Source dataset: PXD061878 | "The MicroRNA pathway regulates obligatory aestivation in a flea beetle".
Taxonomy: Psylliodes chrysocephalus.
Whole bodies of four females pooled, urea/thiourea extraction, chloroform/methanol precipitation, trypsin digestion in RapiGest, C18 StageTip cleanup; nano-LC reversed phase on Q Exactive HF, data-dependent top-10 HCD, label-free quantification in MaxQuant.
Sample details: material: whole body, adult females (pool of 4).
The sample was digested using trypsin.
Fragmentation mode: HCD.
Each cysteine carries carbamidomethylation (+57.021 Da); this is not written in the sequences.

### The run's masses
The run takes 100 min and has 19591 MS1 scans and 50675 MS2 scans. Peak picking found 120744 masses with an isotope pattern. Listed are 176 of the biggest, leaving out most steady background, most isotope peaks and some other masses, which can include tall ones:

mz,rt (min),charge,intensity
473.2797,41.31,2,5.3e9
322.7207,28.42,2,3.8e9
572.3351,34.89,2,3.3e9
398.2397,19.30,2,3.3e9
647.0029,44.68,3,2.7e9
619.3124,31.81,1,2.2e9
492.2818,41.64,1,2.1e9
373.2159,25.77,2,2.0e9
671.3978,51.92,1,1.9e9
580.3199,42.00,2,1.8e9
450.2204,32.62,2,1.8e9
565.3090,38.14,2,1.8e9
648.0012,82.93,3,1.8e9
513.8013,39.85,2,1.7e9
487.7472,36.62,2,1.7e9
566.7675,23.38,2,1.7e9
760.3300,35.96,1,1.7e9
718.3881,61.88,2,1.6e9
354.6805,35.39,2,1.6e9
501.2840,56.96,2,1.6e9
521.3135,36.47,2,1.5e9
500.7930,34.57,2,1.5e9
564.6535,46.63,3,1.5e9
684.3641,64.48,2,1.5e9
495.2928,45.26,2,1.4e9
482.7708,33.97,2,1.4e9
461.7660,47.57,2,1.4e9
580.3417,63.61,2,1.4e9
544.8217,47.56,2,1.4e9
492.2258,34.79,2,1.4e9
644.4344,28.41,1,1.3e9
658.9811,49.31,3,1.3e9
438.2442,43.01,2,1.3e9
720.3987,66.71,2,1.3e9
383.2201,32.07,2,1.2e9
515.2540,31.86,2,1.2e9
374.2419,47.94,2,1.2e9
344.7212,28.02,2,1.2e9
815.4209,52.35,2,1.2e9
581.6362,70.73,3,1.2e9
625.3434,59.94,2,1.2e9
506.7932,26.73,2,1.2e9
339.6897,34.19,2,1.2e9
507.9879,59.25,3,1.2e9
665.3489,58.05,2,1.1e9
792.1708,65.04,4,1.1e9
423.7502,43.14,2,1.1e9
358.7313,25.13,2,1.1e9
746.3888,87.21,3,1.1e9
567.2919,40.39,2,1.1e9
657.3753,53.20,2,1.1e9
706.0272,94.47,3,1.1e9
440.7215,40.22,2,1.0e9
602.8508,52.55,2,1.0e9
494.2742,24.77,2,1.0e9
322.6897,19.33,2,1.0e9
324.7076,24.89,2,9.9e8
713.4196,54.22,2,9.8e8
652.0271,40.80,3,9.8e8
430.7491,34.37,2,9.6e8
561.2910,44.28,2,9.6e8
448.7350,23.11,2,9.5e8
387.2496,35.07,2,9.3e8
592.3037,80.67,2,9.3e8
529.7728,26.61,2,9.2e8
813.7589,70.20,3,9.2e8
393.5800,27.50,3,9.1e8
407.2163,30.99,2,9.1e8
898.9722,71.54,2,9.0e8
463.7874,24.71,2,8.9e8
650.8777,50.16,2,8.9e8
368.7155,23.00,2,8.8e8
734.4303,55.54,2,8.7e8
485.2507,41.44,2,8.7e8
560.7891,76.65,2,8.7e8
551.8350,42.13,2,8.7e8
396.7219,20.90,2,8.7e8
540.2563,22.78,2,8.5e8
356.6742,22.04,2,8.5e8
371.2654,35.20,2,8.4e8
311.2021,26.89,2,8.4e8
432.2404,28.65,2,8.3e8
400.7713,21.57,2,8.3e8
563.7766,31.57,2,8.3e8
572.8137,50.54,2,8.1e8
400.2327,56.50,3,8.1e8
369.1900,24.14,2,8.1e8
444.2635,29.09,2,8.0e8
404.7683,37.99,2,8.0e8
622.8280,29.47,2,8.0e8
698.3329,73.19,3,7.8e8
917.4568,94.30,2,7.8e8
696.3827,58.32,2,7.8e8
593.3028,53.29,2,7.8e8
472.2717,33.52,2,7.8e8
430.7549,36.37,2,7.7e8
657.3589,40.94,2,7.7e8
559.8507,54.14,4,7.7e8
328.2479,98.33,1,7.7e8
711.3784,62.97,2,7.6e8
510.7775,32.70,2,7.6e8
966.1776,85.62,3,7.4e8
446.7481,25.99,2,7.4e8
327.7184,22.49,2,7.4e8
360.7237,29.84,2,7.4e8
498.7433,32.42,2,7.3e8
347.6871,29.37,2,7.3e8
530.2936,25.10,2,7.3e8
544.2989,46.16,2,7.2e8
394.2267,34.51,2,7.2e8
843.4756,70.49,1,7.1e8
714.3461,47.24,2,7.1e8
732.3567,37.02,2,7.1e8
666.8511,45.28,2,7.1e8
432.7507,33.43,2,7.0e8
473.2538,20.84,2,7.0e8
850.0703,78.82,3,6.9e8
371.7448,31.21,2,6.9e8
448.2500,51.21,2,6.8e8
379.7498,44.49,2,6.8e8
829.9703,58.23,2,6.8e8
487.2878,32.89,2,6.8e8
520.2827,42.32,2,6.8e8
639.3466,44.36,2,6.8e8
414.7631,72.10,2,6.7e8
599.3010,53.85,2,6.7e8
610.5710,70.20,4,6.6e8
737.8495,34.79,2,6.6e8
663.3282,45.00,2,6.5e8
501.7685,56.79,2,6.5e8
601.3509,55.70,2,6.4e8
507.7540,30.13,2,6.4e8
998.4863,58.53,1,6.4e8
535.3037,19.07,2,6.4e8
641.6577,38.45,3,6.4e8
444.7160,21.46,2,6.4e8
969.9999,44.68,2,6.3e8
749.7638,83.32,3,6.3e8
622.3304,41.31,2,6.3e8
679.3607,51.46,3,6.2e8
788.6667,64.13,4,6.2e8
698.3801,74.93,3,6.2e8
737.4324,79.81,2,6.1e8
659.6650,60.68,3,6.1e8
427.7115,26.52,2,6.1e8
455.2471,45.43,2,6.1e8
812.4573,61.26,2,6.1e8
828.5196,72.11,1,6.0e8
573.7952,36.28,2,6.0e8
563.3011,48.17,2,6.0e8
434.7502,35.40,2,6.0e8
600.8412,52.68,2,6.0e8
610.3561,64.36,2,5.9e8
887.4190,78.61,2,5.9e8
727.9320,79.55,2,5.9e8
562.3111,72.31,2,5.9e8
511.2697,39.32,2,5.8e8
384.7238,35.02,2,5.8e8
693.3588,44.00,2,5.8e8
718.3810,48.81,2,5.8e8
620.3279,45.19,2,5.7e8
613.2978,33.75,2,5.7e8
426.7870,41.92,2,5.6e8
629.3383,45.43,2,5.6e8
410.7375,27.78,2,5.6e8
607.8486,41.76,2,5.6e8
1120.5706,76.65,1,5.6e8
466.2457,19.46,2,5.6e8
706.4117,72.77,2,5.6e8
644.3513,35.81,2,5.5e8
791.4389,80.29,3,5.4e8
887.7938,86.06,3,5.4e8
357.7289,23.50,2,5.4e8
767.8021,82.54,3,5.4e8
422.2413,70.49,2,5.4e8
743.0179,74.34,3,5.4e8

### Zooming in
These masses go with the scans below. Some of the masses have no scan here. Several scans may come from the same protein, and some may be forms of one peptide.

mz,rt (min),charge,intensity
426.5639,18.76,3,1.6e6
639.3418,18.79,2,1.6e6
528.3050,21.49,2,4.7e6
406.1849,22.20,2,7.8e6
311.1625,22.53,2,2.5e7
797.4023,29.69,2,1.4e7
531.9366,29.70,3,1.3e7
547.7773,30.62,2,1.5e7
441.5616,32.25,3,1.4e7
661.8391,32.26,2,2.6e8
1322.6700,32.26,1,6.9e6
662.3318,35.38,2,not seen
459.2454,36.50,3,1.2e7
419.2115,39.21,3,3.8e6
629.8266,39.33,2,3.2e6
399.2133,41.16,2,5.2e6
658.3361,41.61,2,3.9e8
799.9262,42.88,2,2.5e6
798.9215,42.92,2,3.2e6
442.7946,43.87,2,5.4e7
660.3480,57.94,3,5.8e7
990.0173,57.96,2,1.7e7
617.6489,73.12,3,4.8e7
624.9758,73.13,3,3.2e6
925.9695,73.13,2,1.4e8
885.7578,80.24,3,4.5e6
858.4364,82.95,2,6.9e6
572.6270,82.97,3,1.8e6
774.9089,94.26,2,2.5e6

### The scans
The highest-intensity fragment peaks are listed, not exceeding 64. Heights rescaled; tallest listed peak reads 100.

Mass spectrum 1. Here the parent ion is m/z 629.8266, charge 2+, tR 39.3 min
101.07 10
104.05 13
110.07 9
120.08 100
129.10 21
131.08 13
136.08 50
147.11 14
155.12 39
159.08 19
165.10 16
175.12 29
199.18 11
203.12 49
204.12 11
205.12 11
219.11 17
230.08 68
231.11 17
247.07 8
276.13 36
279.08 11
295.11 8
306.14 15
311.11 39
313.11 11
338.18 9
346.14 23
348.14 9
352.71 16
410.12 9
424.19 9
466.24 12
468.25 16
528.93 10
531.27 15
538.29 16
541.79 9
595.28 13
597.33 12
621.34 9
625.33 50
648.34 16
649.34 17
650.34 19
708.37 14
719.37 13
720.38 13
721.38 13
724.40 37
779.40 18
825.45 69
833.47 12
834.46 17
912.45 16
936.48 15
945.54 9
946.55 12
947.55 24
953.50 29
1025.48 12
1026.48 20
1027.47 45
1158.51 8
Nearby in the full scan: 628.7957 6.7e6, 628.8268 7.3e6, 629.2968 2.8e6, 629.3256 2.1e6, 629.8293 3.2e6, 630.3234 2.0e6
Proposed peptides: {"SAFQTVSSLYR": 0.99}
Protein: Myosin motor domain-containing protein (PSYICH_LOCUS1747, A0A9P0CIC5)
Explained peaks: 101.07 Q immonium, 120.08 F immonium, 131.08 a2, 136.08 Y immonium, 159.08 b2, 175.12 y1, 306.14 b3, 338.18 y2, 468.25 y8-H2O++, 538.29 y4, 541.79 y9-H2O++, 625.33 y5, 724.40 y6, 825.45 y7, 936.48 y8-NH3, 953.50 y8

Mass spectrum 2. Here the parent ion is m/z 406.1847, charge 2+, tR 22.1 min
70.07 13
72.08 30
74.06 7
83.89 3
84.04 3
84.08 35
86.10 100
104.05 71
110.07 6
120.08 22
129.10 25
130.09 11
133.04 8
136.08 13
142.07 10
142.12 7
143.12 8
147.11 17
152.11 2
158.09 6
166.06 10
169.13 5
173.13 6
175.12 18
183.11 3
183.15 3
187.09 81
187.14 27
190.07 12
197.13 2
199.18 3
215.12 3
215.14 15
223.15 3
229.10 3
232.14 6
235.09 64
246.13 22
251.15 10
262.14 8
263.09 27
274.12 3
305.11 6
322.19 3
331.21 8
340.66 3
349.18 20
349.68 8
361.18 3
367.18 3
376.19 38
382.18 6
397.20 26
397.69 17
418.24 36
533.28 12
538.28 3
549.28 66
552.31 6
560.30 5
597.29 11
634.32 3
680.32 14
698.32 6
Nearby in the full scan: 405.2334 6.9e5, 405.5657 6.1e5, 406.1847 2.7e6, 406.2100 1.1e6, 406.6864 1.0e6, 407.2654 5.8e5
Proposed peptides: {"MMMSVGR": 0.99}
Protein: Uncharacterized protein (PSYICH_LOCUS217, A0A9P0CJ03)
Explained peaks: 72.08 V immonium, 104.05 M immonium, 158.09 y1-NH3, 175.12 y1, 215.12 y2-NH3, 232.14 y2, 235.09 a2, 263.09 b2, 331.21 y3, 340.66 y6++, 418.24 y4, 549.28 y5, 680.32 y6

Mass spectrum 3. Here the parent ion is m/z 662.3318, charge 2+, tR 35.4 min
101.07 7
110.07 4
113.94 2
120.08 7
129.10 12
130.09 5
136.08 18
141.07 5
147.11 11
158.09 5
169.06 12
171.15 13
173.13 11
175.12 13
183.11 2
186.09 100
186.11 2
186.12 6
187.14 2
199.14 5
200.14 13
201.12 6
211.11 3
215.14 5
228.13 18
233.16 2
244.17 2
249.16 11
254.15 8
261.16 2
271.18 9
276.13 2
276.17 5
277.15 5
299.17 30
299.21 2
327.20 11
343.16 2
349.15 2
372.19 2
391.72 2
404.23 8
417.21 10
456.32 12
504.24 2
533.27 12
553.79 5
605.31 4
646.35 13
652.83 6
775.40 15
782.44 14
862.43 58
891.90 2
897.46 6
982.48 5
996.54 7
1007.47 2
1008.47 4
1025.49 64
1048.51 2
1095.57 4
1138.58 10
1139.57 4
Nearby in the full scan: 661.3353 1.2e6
Proposed peptides: {"ANIYSELQ[+0.9840]QTR": 0.95}
Protein: Myosin motor domain-containing protein (PSYICH_LOCUS1747, A0A9P0CIC5)
Explained peaks: 101.07 Q immonium, 136.08 Y immonium, 158.09 a2, 169.06 b2-NH3, 175.12 y1, 186.09 b2, 200.14 internal NI-CO, 228.13 internal NI, 249.16 internal IY-CO, 271.18 a3, 276.17 y2, 277.15 internal IY, 299.17 b3, 404.23 y3, 504.24 y8-H2O++, 533.27 y4, 646.35 y5, 775.40 y6, 862.43 y7, 1007.47 y8-H2O, 1008.47 y8-NH3, 1025.49 y8, 1048.51 b9, 1138.58 y9

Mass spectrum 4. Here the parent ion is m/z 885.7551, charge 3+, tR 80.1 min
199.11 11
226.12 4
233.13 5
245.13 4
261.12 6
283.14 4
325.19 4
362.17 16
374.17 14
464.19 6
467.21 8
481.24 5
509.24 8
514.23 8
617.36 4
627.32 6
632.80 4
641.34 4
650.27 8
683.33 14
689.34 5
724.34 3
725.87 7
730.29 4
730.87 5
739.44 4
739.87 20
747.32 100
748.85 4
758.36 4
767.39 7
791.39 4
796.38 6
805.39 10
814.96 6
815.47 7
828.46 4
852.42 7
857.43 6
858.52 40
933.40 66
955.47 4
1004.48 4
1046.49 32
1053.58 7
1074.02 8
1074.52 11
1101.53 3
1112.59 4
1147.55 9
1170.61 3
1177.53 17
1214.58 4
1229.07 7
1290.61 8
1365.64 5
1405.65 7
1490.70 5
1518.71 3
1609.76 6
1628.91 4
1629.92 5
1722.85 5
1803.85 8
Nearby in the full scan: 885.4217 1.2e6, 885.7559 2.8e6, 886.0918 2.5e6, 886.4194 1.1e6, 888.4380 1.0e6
Proposed peptides: {"TPYFGGTKPGMLDLMIWPWCER": 0.99}
Protein: Uncharacterized protein (PSYICH_LOCUS217, A0A9P0CJ03)
Explained peaks: 199.11 b2, 233.13 internal PY-CO, 245.13 internal ML, 261.12 internal PY, 362.17 b3, 374.17 y5++, 464.19 y3, 467.21 y6++, 481.24 a4, 509.24 b4, 514.23 internal PGMLD, 627.32 internal PGMLDL, 650.27 y4, 683.33 b13++, 724.34 b7, 730.29 y5-NH3, 730.87 b14-H2O++, 739.87 b14++, 747.32 y5, 796.38 b15-H2O++, 805.39 b15++, 852.42 b8, 933.40 y6, 1046.49 y7, 1074.02 y18++, 1074.52 y18++ isotope, 1147.55 y19++, 1177.53 y8, 1229.07 y20++, 1290.61 y9, 1365.64 b13, 1405.65 y10, 1518.71 y11, 1609.76 b15, 1722.85 b16, 1803.85 y14

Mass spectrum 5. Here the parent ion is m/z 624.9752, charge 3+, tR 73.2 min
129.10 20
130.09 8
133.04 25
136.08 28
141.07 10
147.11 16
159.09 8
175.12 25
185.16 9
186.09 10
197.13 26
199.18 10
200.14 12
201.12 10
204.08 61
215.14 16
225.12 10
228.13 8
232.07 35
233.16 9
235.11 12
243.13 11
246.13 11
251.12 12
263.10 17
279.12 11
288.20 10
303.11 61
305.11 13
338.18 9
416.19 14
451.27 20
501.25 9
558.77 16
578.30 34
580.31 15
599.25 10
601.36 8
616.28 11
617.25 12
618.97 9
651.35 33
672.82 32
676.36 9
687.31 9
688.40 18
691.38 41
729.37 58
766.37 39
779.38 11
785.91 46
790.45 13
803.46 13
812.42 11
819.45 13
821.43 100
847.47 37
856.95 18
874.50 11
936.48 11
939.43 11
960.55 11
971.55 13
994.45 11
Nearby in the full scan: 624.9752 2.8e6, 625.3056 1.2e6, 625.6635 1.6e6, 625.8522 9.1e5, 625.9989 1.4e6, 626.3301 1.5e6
Proposed peptides: {"CAALILDASGLDAELYR and a sodium ion in place of a proton (+21.982 Da), position not fixed by the fragments": 0.90}
Protein: Myosin motor domain-containing protein (PSYICH_LOCUS1747, A0A9P0CIC5)
Explained peaks: 133.04 a1, 136.08 Y immonium, 175.12 y1, 204.08 a2, 215.14 internal EL-CO, 225.12 internal EL-H2O, 232.07 b2, 243.13 internal EL, 303.11 b3, 338.18 y2, 416.19 b4, 451.27 y3, 580.31 y4, 616.28 y11++, 618.97 parent-H2O+++, 651.35 y5, 672.82 y12++, 729.37 y13++, 766.37 y6, 779.38 b7, 785.91 y14++, 812.42 y15-H2O++, 821.43 y15++, 856.95 y16++, 936.48 y8

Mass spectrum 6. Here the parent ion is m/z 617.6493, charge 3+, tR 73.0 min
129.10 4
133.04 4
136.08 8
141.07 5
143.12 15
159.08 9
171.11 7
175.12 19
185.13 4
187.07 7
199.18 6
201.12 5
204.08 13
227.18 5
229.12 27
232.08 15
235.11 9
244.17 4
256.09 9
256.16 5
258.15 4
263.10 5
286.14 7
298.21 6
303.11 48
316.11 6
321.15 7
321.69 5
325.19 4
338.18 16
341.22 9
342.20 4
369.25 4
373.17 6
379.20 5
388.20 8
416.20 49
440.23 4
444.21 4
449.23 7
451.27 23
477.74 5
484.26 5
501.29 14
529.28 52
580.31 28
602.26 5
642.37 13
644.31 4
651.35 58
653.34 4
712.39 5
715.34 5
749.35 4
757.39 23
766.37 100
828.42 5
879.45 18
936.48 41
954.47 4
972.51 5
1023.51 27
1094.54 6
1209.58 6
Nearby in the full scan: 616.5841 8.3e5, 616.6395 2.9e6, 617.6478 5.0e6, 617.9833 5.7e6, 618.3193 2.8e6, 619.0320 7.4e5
Against scan 5, this peptide measures about 21.98 Da lighter. The peaks in common include scan 5's b4, y1, y2, y3, y4, y5, y6 and y8. Moved by the same mass: that scan's b7 to 757.39.
Proposed peptides: {"CAALILDASGLDAELYR": 0.99}
Protein: Myosin motor domain-containing protein (PSYICH_LOCUS1747, A0A9P0CIC5)
Explained peaks: 133.04 a1, 136.08 Y immonium, 141.07 internal AS-H2O, 143.12 internal GL-CO, 159.08 internal AS, 171.11 internal GL, 175.12 y1, 185.13 internal AL, 187.07 internal DA, 199.18 internal LI-CO, 201.12 internal LD-CO, 204.08 a2, 227.18 internal LI, 229.12 internal LD, 232.08 b2, 256.16 internal AAL, 258.15 internal SGL, 286.14 internal GLD, 298.21 internal ALI, 303.11 b3, 316.11 internal DAE, 321.15 y2-NH3, 338.18 y2, 342.20 internal ILD, 369.25 internal AALI, 373.17 internal SGLD, 388.20 a4, 416.20 b4, 440.23 y7++, 451.27 y3, 501.29 a5, 529.28 b5, 580.31 y4, 642.37 b6, 651.35 y5, 757.39 b7, 766.37 y6, 828.42 b8, 879.45 y7, 936.48 y8, 954.47 b10-H2O, 1023.51 y9, 1209.58 y11

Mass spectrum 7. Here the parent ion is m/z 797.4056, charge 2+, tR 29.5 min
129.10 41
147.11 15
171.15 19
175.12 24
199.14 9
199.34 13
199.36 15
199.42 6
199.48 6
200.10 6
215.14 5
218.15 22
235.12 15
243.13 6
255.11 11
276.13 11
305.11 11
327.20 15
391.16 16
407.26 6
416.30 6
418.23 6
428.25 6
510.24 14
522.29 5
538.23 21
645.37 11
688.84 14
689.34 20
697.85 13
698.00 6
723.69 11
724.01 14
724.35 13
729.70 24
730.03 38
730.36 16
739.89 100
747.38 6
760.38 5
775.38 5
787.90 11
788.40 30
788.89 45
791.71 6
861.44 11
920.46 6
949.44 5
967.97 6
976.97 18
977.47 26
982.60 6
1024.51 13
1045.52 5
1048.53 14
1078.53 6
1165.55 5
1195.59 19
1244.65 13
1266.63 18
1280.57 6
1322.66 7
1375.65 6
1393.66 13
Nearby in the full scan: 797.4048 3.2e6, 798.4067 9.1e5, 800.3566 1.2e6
Proposed peptides: {"DRANIYSELQQTR": 0.95}
Protein: Myosin motor domain-containing protein (PSYICH_LOCUS1747, A0A9P0CIC5)
Explained peaks: 175.12 y1, 255.11 b2-NH3, 645.37 y5, 739.89 y12++, 788.40 parent-H2O++, 788.89 parent-NH3++, 861.44 y7, 949.44 b8, 1024.51 y8, 1322.66 y11

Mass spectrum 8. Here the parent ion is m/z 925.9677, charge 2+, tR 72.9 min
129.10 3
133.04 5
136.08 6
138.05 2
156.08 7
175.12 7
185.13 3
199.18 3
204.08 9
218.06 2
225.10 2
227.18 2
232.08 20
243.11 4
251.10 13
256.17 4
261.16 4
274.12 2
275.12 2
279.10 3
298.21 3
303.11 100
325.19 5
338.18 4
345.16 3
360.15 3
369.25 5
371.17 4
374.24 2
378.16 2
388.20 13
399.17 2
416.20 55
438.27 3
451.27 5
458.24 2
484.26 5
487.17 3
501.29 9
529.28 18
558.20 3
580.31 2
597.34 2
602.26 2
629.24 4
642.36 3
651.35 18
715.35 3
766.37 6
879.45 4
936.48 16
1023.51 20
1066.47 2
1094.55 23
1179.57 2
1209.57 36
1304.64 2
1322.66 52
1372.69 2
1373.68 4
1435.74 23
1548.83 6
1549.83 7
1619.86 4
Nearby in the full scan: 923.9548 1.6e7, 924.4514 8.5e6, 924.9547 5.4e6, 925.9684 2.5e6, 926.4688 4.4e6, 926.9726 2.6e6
Same neutral mass as scan 6, in a different charge state and at about the same time. The peaks in common include that scan's y3, y4, y5, y6, y7, y8, y9 and y11.
Proposed peptides: {"CAALILDASGLDAELYR": 0.99}
Protein: Myosin motor domain-containing protein (PSYICH_LOCUS1747, A0A9P0CIC5)
Explained peaks: 133.04 a1, 136.08 Y immonium, 175.12 y1, 185.13 internal AL, 199.18 internal LI-CO, 204.08 a2, 227.18 internal LI, 232.08 b2, 256.17 internal AAL, 275.12 a3, 298.21 internal ALI, 303.11 b3, 338.18 y2, 369.25 internal AALI, 388.20 a4, 416.20 b4, 451.27 y3, 501.29 a5, 529.28 b5, 580.31 y4, 642.36 b6, 651.35 y5, 766.37 y6, 879.45 y7, 936.48 y8, 1023.51 y9, 1094.55 y10, 1209.57 y11, 1304.64 y12-H2O, 1322.66 y12, 1435.74 y13, 1548.83 y14, 1549.83 y14 isotope, 1619.86 y15

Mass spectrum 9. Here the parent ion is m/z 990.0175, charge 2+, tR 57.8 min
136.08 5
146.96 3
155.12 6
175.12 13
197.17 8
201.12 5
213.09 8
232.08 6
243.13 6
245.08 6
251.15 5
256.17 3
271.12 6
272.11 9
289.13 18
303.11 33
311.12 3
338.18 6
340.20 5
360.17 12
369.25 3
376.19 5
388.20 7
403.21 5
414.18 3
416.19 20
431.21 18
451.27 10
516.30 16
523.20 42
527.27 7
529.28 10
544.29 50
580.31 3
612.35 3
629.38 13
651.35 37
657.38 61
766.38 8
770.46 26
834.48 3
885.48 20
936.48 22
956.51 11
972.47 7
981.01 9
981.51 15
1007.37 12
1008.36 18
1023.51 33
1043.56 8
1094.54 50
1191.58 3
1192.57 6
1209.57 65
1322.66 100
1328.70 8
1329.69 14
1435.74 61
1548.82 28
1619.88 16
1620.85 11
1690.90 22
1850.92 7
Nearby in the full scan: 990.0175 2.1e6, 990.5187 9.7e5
Against scan 6, this peptide measures about 128.09 Da heavier. The peaks in common include that scan's y2, y3, y4, y5, y6, y8, y9 and y11. Moved by the same mass: that scan's b2 to 360.17 (b3 here), b3 to 431.21 (b4 here), b4 to 544.29 (b5 here), b5 to 657.38 (b6 here), b6 to 770.46 (b7 here).
Proposed peptides: {"KCAALILDASGLDAELYR": 0.99}
Protein: Myosin motor domain-containing protein (PSYICH_LOCUS1747, A0A9P0CIC5)
Explained peaks: 136.08 Y immonium, 175.12 y1, 232.08 internal CA, 243.13 internal EL, 256.17 internal AAL, 271.12 b2-H2O, 272.11 b2-NH3, 289.13 b2, 303.11 internal CAA, 338.18 y2, 360.17 b3, 369.25 internal AALI, 403.21 a4, 414.18 b4-NH3, 416.19 internal CAAL, 431.21 b4, 451.27 y3, 516.30 a5, 527.27 b5-NH3, 544.29 b5, 580.31 y4, 629.38 a6, 651.35 y5, 657.38 b6, 766.38 y6, 770.46 b7, 885.48 b8, 936.48 y8, 956.51 b9, 981.01 parent-H2O++, 981.51 parent-NH3++, 1023.51 y9, 1043.56 b10, 1094.54 y10, 1191.58 y11-H2O, 1209.57 y11, 1322.66 y12, 1328.70 b13, 1435.74 y13, 1548.82 y14, 1619.88 y15, 1690.90 y16, 1850.92 y17

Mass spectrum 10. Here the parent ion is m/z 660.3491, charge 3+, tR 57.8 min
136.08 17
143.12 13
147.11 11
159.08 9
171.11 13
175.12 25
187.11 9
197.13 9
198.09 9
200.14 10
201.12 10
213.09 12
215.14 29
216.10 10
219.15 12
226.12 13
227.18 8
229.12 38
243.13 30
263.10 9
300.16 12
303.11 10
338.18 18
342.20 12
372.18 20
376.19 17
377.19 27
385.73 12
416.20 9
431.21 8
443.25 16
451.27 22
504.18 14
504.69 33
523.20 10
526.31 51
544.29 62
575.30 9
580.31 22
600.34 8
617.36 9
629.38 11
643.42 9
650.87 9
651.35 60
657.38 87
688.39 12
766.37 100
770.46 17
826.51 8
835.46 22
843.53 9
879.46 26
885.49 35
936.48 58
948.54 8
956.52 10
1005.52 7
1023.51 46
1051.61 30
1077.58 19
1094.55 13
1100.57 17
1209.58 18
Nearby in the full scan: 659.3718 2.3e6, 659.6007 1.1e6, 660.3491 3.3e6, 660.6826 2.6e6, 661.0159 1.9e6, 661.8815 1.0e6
The same neutral mass as scan 9, in a different charge state and at about the same time. Shared peaks include scan 9's y3, y4, y5, y6, y8, y9, y10 and y11.
Proposed peptides: {"KCAALILDASGLDAELYR": 0.99}
Protein: Myosin motor domain-containing protein (PSYICH_LOCUS1747, A0A9P0CIC5)
Explained peaks: 136.08 Y immonium, 143.12 internal GL-CO, 159.08 internal AS, 171.11 internal GL, 175.12 y1, 198.09 internal ASG-H2O, 201.12 internal LD-CO, 215.14 internal EL-CO, 216.10 internal ASG, 227.18 internal LI, 229.12 internal LD, 243.13 internal EL, 300.16 internal LDA, 303.11 internal CAA, 338.18 y2, 342.20 internal ILD, 385.73 b7++, 416.20 internal CAAL, 431.21 b4, 443.25 b8++, 451.27 y3, 544.29 b5, 580.31 y4, 629.38 a6, 651.35 y5, 657.38 b6, 766.37 y6, 770.46 b7, 879.46 y7, 885.49 b8, 936.48 y8, 956.52 b9, 1023.51 y9, 1094.55 y10, 1100.57 b11, 1209.58 y11

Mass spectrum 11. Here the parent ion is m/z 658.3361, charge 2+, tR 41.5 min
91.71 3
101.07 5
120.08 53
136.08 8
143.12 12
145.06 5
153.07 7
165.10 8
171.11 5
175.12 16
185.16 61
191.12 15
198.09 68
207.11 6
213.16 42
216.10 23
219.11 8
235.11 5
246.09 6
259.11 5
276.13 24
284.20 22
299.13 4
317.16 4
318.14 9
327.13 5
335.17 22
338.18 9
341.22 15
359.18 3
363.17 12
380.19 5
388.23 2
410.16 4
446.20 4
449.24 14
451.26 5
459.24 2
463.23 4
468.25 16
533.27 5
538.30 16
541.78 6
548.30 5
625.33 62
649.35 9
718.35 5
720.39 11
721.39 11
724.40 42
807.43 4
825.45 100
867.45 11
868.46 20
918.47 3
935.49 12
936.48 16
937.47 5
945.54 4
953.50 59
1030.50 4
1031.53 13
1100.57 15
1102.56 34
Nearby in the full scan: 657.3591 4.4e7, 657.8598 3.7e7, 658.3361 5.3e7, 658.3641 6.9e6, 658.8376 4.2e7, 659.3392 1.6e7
Compared with scan 1, the neutral mass is about 57.02 Da heavier. The peaks in common include that scan's y1, y2, y4, y5, y6, y7 and y8. Moved by the same mass: that scan's b2 to 216.10 (b3 here), b3 to 363.17 (b4 here).
Proposed peptides: {"GSAFQTVSSLYR": 0.99}
Protein: Myosin motor domain-containing protein (PSYICH_LOCUS1747, A0A9P0CIC5)
Explained peaks: 101.07 Q immonium, 120.08 F immonium, 136.08 Y immonium, 145.06 b2, 175.12 y1, 191.12 internal AF-CO, 198.09 b3-H2O, 216.10 b3, 219.11 internal AF, 276.13 internal FQ, 335.17 a4, 338.18 y2, 363.17 b4, 451.26 y3, 468.25 y8-H2O++, 538.30 y4, 541.78 y9-H2O++, 625.33 y5, 724.40 y6, 807.43 y7-H2O, 825.45 y7, 935.49 y8-H2O, 936.48 y8-NH3, 953.50 y8, 1100.57 y9
Looks chimeric with: VIAYFATVGASSK, 2+, precursor 657.36. Ions: 213.16 b2, 284.20 b3, 449.24 y5, 548.30 y6, 649.35 y7, 720.39 y8, 867.45 y9

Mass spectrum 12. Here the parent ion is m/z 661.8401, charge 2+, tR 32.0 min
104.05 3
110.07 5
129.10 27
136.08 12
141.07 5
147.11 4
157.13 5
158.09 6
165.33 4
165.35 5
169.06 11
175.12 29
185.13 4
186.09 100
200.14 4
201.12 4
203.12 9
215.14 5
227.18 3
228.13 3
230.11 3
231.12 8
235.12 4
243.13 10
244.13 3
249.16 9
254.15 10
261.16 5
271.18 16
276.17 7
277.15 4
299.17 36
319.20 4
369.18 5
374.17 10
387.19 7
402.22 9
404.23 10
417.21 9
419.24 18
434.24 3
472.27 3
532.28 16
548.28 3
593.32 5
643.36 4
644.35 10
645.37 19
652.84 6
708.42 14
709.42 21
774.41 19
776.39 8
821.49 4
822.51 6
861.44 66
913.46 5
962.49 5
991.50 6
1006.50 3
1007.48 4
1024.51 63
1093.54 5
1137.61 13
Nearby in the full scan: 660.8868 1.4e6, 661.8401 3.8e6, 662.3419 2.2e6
Against scan 3, this peptide measures about 0.98 Da lighter. Shared peaks include scan 3's b2, b3, y1, y2 and y3. Shifted by that mass: scan 3's y4 to 532.28, y5 to 645.37, y6 to 774.41, y7 to 861.44, y8 to 1024.51.
Proposed peptides: {"ANIYSELQQTR": 0.99}
Protein: Myosin motor domain-containing protein (PSYICH_LOCUS1747, A0A9P0CIC5)
Explained peaks: 136.08 Y immonium, 158.09 a2, 169.06 b2-NH3, 175.12 y1, 186.09 b2, 200.14 internal NI-CO, 215.14 internal EL-CO, 228.13 internal NI, 230.11 internal QT, 243.13 internal EL, 249.16 internal IY-CO, 271.18 a3, 276.17 y2, 277.15 internal IY, 299.17 b3, 404.23 y3, 532.28 y4, 645.37 y5, 774.41 y6, 861.44 y7, 1006.50 y8-H2O, 1007.48 y8-NH3, 1024.51 y8

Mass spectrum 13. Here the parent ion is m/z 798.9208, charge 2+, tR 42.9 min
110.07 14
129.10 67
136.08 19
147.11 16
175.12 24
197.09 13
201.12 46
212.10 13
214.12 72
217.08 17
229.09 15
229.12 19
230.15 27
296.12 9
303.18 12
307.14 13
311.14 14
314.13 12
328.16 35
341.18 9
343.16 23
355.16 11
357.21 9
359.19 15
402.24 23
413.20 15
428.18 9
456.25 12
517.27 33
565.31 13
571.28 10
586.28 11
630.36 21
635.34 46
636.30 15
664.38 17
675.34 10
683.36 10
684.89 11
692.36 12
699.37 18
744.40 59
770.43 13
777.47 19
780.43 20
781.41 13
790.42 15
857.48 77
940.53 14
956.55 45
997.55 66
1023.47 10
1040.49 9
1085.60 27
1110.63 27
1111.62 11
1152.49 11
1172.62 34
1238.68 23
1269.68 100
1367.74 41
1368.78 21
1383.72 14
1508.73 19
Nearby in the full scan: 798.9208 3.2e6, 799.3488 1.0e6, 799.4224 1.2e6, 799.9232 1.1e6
Proposed peptides: {"VNNPSEVINLDVQR": 0.99}
Protein: Tyrosine--tRNA ligase (PSYICH_LOCUS1925, A0A9P0G705)
Explained peaks: 175.12 y1, 197.09 b2-NH3, 201.12 internal EV-CO, 212.10 internal NP, 214.12 b2, 217.08 internal SE, 229.09 internal NN, 229.12 internal EV, 296.12 internal PSE-H2O, 303.18 y2, 311.14 b3-NH3, 314.13 internal PSE, 328.16 b3, 343.16 internal NLD, 402.24 y3, 413.20 internal PSEV, 428.18 internal NPSE, 456.25 internal EVIN, 517.27 y4, 630.36 y5, 635.34 y11++, 683.36 y12-H2O++, 692.36 y12++, 744.40 y6, 790.42 parent-NH3++, 857.48 y7, 956.55 y8, 1085.60 y9, 1172.62 y10, 1269.68 y11, 1383.72 y12

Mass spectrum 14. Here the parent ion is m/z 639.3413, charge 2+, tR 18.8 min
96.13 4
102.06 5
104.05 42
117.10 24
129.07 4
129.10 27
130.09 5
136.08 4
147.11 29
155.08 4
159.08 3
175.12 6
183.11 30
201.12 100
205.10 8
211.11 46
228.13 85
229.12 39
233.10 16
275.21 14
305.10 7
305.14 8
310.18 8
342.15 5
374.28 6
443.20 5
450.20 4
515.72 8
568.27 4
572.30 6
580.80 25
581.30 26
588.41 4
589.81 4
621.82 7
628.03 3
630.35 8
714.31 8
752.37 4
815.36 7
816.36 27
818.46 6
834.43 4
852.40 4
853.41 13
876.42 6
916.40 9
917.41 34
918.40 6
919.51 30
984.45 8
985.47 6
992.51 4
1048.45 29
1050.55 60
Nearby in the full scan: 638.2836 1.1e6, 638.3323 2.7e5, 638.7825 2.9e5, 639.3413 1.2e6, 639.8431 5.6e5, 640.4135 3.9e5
Proposed peptides: {"VQMTDDTIVKK": 0.99}
Protein: Uncharacterized protein (PSYICH_LOCUS217, A0A9P0CJ03)
Explained peaks: 104.05 M immonium, 129.10 y1-H2O, 130.09 y1-NH3, 147.11 y1, 205.10 internal MT-CO, 211.11 b2-NH3, 228.13 b2, 233.10 internal MT, 275.21 y2, 342.15 b3-NH3, 374.28 y3, 443.20 b4-NH3, 580.80 y10-H2O++, 581.30 y10-NH3++, 588.41 y5, 589.81 y10++, 818.46 y7, 919.51 y8, 985.47 b9-H2O, 1050.55 y9

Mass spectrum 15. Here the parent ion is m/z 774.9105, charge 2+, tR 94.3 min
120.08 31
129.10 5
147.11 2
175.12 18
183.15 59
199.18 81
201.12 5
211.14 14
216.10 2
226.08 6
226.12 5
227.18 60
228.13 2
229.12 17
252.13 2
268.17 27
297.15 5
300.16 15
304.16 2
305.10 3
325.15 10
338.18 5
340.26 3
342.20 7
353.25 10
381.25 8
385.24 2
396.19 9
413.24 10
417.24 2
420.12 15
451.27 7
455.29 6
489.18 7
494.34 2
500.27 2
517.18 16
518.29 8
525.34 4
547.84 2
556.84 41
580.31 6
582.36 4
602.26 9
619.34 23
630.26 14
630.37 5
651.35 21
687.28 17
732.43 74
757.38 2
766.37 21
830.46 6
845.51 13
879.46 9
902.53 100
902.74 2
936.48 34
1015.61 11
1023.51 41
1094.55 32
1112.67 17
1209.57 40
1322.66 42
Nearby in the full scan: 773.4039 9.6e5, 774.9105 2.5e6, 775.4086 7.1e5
Against scan 8, the neutral mass is about 302.11 Da lighter. Shared peaks include that scan's y5, y6, y7, y8, y9, y10, y11 and y12. Shifted by that mass: scan 8's b6 to 340.26 (b3 here).
Proposed peptides: {"LILDASGLDAELYR": 0.90}
Protein: Myosin motor domain-containing protein (PSYICH_LOCUS1747, A0A9P0CIC5)
Explained peaks: 175.12 y1, 199.18 a2, 216.10 internal ASG, 227.18 b2, 300.16 internal LDA, 338.18 y2, 340.26 b3, 342.20 internal ILD, 413.24 internal ILDA, 451.27 y3, 455.29 b4, 580.31 y4, 651.35 y5, 766.37 y6, 879.46 y7, 936.48 y8, 1023.51 y9, 1094.55 y10, 1209.57 y11, 1322.66 y12

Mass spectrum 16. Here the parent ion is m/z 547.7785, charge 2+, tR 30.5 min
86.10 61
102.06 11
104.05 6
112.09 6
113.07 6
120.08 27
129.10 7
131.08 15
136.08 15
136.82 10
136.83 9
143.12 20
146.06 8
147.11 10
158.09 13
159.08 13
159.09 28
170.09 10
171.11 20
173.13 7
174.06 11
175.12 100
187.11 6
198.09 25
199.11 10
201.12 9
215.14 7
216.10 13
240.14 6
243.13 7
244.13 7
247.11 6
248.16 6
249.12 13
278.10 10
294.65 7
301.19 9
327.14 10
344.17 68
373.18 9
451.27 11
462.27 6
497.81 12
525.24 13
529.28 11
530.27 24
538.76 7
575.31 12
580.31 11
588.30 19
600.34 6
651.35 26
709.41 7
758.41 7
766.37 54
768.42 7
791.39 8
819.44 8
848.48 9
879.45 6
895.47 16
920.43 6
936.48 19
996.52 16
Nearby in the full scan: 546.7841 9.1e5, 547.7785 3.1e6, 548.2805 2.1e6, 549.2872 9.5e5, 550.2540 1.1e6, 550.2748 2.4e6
Compared with scan 15, the neutral mass is about 454.26 Da lighter. The peaks in common include that scan's y1, y3, y4, y5, y6, y7 and y8.
Proposed peptides: {"ASGLDAELYR": 0.99}
Protein: Myosin motor domain-containing protein (PSYICH_LOCUS1747, A0A9P0CIC5)
Explained peaks: 86.10 L/I immonium, 102.06 E immonium, 112.09 R-NH3 immonium, 131.08 a2, 136.08 Y immonium, 143.12 internal GL-CO, 158.09 y1-NH3, 159.08 b2, 171.11 internal GL, 175.12 y1, 198.09 b3-H2O, 215.14 internal EL-CO, 216.10 b3, 243.13 internal EL, 451.27 y3, 580.31 y4, 651.35 y5, 766.37 y6, 879.45 y7, 920.43 b9, 936.48 y8

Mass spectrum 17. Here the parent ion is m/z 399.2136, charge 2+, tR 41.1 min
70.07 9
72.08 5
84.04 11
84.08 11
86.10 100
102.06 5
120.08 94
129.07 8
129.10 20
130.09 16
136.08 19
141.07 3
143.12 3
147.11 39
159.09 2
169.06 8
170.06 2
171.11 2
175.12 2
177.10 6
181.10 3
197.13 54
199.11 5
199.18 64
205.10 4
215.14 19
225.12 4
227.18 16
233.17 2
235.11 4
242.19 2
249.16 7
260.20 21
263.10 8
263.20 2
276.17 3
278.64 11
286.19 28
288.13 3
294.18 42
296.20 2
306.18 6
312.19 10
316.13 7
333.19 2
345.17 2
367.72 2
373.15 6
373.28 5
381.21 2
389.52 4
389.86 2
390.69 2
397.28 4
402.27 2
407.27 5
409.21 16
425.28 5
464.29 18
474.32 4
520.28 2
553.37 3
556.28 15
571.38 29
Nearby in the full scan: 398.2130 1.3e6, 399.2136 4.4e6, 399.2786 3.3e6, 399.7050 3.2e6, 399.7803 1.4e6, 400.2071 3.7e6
Proposed peptides: {"EGFGFLK": 0.99}
Protein: Cold shock domain-containing protein E1 (PSYICH_LOCUS1410, A0A9P0G6Z6)
Explained peaks: 84.04 E-H2O immonium, 84.08 K-NH3 immonium, 86.10 L/I immonium, 102.06 a1, 120.08 F immonium, 129.10 y1-H2O, 130.09 y1-NH3, 147.11 y1, 169.06 b2-H2O, 242.19 y2-H2O, 260.20 y2, 306.18 y5++, 316.13 b3-H2O, 373.15 b4-H2O, 407.27 y3, 464.29 y4

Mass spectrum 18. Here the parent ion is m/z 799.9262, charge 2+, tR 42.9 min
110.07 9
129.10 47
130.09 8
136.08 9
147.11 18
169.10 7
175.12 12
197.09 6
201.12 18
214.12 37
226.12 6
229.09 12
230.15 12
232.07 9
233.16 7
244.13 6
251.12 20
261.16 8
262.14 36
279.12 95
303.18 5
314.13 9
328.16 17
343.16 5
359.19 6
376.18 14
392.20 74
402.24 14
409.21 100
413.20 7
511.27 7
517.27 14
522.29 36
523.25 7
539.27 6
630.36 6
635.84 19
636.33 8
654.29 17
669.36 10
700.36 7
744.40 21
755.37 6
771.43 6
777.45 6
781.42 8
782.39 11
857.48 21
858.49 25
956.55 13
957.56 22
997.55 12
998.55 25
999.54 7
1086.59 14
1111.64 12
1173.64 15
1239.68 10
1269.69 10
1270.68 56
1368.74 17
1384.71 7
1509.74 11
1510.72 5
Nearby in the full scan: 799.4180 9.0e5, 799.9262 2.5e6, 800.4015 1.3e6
Proposed peptides: {"VNNPSEVINLDVQR picked at isotope +2": 0.99}
Protein: Tyrosine--tRNA ligase (PSYICH_LOCUS1925, A0A9P0G705)
Explained peaks: 175.12 y1, 197.09 b2-NH3, 214.12 b2, 303.18 y2, 328.16 b3, 402.24 y3, 517.27 y4, 630.36 y5, 744.40 y6, 857.48 y7, 858.49 y7 isotope, 956.55 y8, 957.56 y8 isotope, 1269.69 y11, 1270.68 y11 isotope

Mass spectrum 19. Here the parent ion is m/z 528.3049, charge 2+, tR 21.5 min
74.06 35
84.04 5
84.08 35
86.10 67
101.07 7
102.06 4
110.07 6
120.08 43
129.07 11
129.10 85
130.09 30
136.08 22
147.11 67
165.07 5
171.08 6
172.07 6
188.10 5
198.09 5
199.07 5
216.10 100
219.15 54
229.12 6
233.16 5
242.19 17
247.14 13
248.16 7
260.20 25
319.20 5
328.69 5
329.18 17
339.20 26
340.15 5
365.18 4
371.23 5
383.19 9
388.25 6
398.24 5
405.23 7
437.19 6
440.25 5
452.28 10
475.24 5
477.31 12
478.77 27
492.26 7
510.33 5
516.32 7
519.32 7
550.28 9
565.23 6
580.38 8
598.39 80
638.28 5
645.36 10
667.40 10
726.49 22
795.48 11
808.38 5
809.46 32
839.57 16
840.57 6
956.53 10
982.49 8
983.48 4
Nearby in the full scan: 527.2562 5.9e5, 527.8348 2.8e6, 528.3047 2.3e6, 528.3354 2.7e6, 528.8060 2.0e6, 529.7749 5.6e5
Proposed peptides: {"VFGNQHILK": 0.98}
Protein: Uncharacterized protein (PSYICH_LOCUS217, A0A9P0CJ03)
Explained peaks: 84.04 Q-NH3 immonium, 84.08 K-NH3 immonium, 86.10 L/I immonium, 101.07 Q immonium, 110.07 H immonium, 120.08 F immonium, 129.10 y1-H2O, 130.09 y1-NH3, 147.11 y1, 219.15 a2, 242.19 y2-H2O, 247.14 b2, 260.20 y2, 405.23 y7++, 437.19 internal GNQH, 478.77 y8++, 510.33 y4, 809.46 y7, 956.53 y8
Looks chimeric with: TNLKPLQIK, 2+, precursor 527.84. Ions: 216.10 b2, 329.18 b3, 388.25 y3, 598.39 y5, 726.49 y6, 839.57 y7

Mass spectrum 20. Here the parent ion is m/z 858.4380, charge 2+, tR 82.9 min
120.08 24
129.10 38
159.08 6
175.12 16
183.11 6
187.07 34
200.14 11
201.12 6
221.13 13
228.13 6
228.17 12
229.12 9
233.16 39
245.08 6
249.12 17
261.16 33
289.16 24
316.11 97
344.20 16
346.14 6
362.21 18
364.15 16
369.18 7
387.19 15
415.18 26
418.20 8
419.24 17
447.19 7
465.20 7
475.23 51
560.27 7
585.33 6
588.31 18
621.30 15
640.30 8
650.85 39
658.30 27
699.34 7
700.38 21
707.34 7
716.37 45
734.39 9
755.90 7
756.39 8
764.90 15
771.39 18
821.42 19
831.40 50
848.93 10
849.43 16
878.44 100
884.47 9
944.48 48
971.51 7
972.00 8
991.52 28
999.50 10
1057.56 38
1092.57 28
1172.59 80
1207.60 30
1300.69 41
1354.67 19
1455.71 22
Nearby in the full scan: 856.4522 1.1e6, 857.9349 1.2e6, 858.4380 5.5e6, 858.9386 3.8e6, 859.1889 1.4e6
Proposed peptides: {"LFTFDTIGSISDLMR": 0.99}
Protein: Tyrosine--tRNA ligase (PSYICH_LOCUS1925, A0A9P0G705)
Explained peaks: 120.08 F immonium, 175.12 y1, 233.16 a2, 261.16 b2, 344.20 b3-H2O, 346.14 internal TFD-H2O, 362.21 b3, 364.15 internal TFD, 387.19 internal DTIG, 419.24 y3, 465.20 internal TFDT, 621.30 y5, 707.34 b6-H2O, 734.39 y6, 821.42 y7, 849.43 parent-H2O++, 878.44 y8, 991.52 y9, 1092.57 y10, 1207.60 y11, 1354.67 y12, 1455.71 y13

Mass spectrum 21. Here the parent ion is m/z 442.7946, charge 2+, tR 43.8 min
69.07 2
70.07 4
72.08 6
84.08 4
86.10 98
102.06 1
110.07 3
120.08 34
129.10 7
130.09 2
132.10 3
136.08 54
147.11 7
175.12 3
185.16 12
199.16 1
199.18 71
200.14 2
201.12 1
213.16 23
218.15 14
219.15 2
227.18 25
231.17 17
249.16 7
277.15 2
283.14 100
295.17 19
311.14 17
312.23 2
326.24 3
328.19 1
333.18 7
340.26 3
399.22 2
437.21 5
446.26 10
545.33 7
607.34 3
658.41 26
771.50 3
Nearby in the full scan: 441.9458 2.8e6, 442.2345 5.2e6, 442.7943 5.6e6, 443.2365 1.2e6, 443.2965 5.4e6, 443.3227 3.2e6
Proposed peptides: {"IILVLDAK": 0.99}
Protein: Uncharacterized protein (PSYICH_LOCUS217, A0A9P0CJ03)
Explained peaks: 72.08 V immonium, 84.08 K-NH3 immonium, 86.10 L/I immonium, 129.10 y1-H2O, 130.09 y1-NH3, 147.11 y1, 185.16 internal LV-CO, 199.18 a2, 200.14 y2-H2O, 201.12 y2-NH3, 213.16 internal LV, 218.15 y2, 227.18 b2, 326.24 internal ILV, 328.19 internal VLD, 333.18 y3, 340.26 b3, 399.22 internal VLDA, 446.26 y4, 545.33 y5, 658.41 y6, 771.50 y7

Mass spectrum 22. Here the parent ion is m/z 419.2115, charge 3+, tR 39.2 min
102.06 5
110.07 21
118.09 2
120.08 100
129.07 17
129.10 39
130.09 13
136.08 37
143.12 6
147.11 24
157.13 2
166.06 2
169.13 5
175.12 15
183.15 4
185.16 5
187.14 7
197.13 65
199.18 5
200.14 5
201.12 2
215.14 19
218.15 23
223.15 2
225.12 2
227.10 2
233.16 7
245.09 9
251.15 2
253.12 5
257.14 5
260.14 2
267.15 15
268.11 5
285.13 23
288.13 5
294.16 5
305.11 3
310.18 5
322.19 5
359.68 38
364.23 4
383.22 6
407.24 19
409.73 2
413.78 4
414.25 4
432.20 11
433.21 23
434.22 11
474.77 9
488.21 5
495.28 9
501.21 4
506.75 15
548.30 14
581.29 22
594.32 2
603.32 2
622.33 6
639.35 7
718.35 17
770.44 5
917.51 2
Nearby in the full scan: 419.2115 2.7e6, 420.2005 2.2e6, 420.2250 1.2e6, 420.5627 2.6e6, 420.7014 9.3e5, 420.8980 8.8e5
Proposed peptides: {"EIFFHFSEAK picked at isotope +1": 0.99}
Protein: Cold shock domain-containing protein E1 (PSYICH_LOCUS1410, A0A9P0G6Z6)
Explained peaks: 102.06 a1, 110.07 H immonium, 120.08 F immonium, 129.10 y1-H2O, 130.09 y1-NH3, 147.11 y1, 200.14 y2-H2O, 201.12 y2-NH3, 215.14 a2, 218.15 y2, 225.12 b2-H2O, 257.14 internal FH-CO, 285.13 internal FH, 359.68 y6++, 432.20 internal FFH, 433.21 y7++, 434.22 y4, 501.21 internal HFSE, 506.75 y8++, 581.29 y5, 718.35 y6

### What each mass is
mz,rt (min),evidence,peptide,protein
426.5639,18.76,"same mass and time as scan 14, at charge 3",VQMTDDTIVKK,Uncharacterized protein (A0A9P0CJ03)
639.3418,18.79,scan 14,VQMTDDTIVKK,Uncharacterized protein (A0A9P0CJ03)
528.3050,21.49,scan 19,VFGNQHILK,Uncharacterized protein (A0A9P0CJ03)
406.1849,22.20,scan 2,MMMSVGR,Uncharacterized protein (A0A9P0CJ03)
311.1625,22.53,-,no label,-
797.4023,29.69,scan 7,DRANIYSELQQTR,Myosin motor domain-containing protein (A0A9P0CIC5)
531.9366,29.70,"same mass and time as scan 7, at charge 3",DRANIYSELQQTR,Myosin motor domain-containing protein (A0A9P0CIC5)
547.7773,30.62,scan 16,ASGLDAELYR,Myosin motor domain-containing protein (A0A9P0CIC5)
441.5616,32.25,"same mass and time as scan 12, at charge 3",ANIYSELQQTR,Myosin motor domain-containing protein (A0A9P0CIC5)
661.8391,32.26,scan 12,ANIYSELQQTR,Myosin motor domain-containing protein (A0A9P0CIC5)
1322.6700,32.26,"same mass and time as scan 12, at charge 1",ANIYSELQQTR,Myosin motor domain-containing protein (A0A9P0CIC5)
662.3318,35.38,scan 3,ANIYSELQ[+0.9840]QTR,Myosin motor domain-containing protein (A0A9P0CIC5)
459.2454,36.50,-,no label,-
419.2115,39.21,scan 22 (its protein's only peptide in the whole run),EIFFHFSEAK picked at isotope +1,Cold shock domain-containing protein E1 (A0A9P0G6Z6) (rests on one peptide)
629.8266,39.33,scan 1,SAFQTVSSLYR,Myosin motor domain-containing protein (A0A9P0CIC5)
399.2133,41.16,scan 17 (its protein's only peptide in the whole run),EGFGFLK,Cold shock domain-containing protein E1 (A0A9P0G6Z6) (rests on one peptide)
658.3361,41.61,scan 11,GSAFQTVSSLYR,Myosin motor domain-containing protein (A0A9P0CIC5)
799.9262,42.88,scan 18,VNNPSEVINLDVQR picked at isotope +2,Tyrosine--tRNA ligase (A0A9P0G705)
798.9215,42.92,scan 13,VNNPSEVINLDVQR,Tyrosine--tRNA ligase (A0A9P0G705)
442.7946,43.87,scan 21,IILVLDAK,Uncharacterized protein (A0A9P0CJ03)
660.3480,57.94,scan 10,KCAALILDASGLDAELYR,Myosin motor domain-containing protein (A0A9P0CIC5)
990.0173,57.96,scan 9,KCAALILDASGLDAELYR,Myosin motor domain-containing protein (A0A9P0CIC5)
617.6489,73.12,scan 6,CAALILDASGLDAELYR,Myosin motor domain-containing protein (A0A9P0CIC5)
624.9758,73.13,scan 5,"CAALILDASGLDAELYR, carrying a sodium ion in place of a proton (+21.982 Da) at an undetermined site",Myosin motor domain-containing protein (A0A9P0CIC5)
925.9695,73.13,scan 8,CAALILDASGLDAELYR,Myosin motor domain-containing protein (A0A9P0CIC5)
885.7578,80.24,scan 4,TPYFGGTKPGMLDLMIWPWCER,Uncharacterized protein (A0A9P0CJ03)
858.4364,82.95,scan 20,LFTFDTIGSISDLMR,Tyrosine--tRNA ligase (A0A9P0G705)
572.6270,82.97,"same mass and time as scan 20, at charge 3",LFTFDTIGSISDLMR,Tyrosine--tRNA ligase (A0A9P0G705)
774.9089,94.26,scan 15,LILDASGLDAELYR,Myosin motor domain-containing protein (A0A9P0CIC5)

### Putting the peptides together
- Scans 1, 3, 5, 6, 7, 8, 9, 10, 11, 12, 15 and 16: 8 peptides of Myosin motor domain-containing protein (PSYICH_LOCUS1747, A0A9P0CIC5). These scans cover residues 641-652, 738-755 and 1218-1230 of its 1949 residues.
- Scans 2, 4, 14, 19 and 21: 5 peptides of Uncharacterized protein (PSYICH_LOCUS217, A0A9P0CJ03). These scans cover residues 31-38, 123-129, 154-175, 181-189 and 201-211 of its 240 residues.
- Scans 13, 18 and 20: 2 peptides of Tyrosine--tRNA ligase (PSYICH_LOCUS1925, A0A9P0G705). These scans cover residues 303-317 and 424-437 of its 459 residues.
- Scans 17 and 22: 2 peptides of Cold shock domain-containing protein E1 (PSYICH_LOCUS1410, A0A9P0G6Z6). These scans cover residues 312-321 and 462-468 of its 935 residues.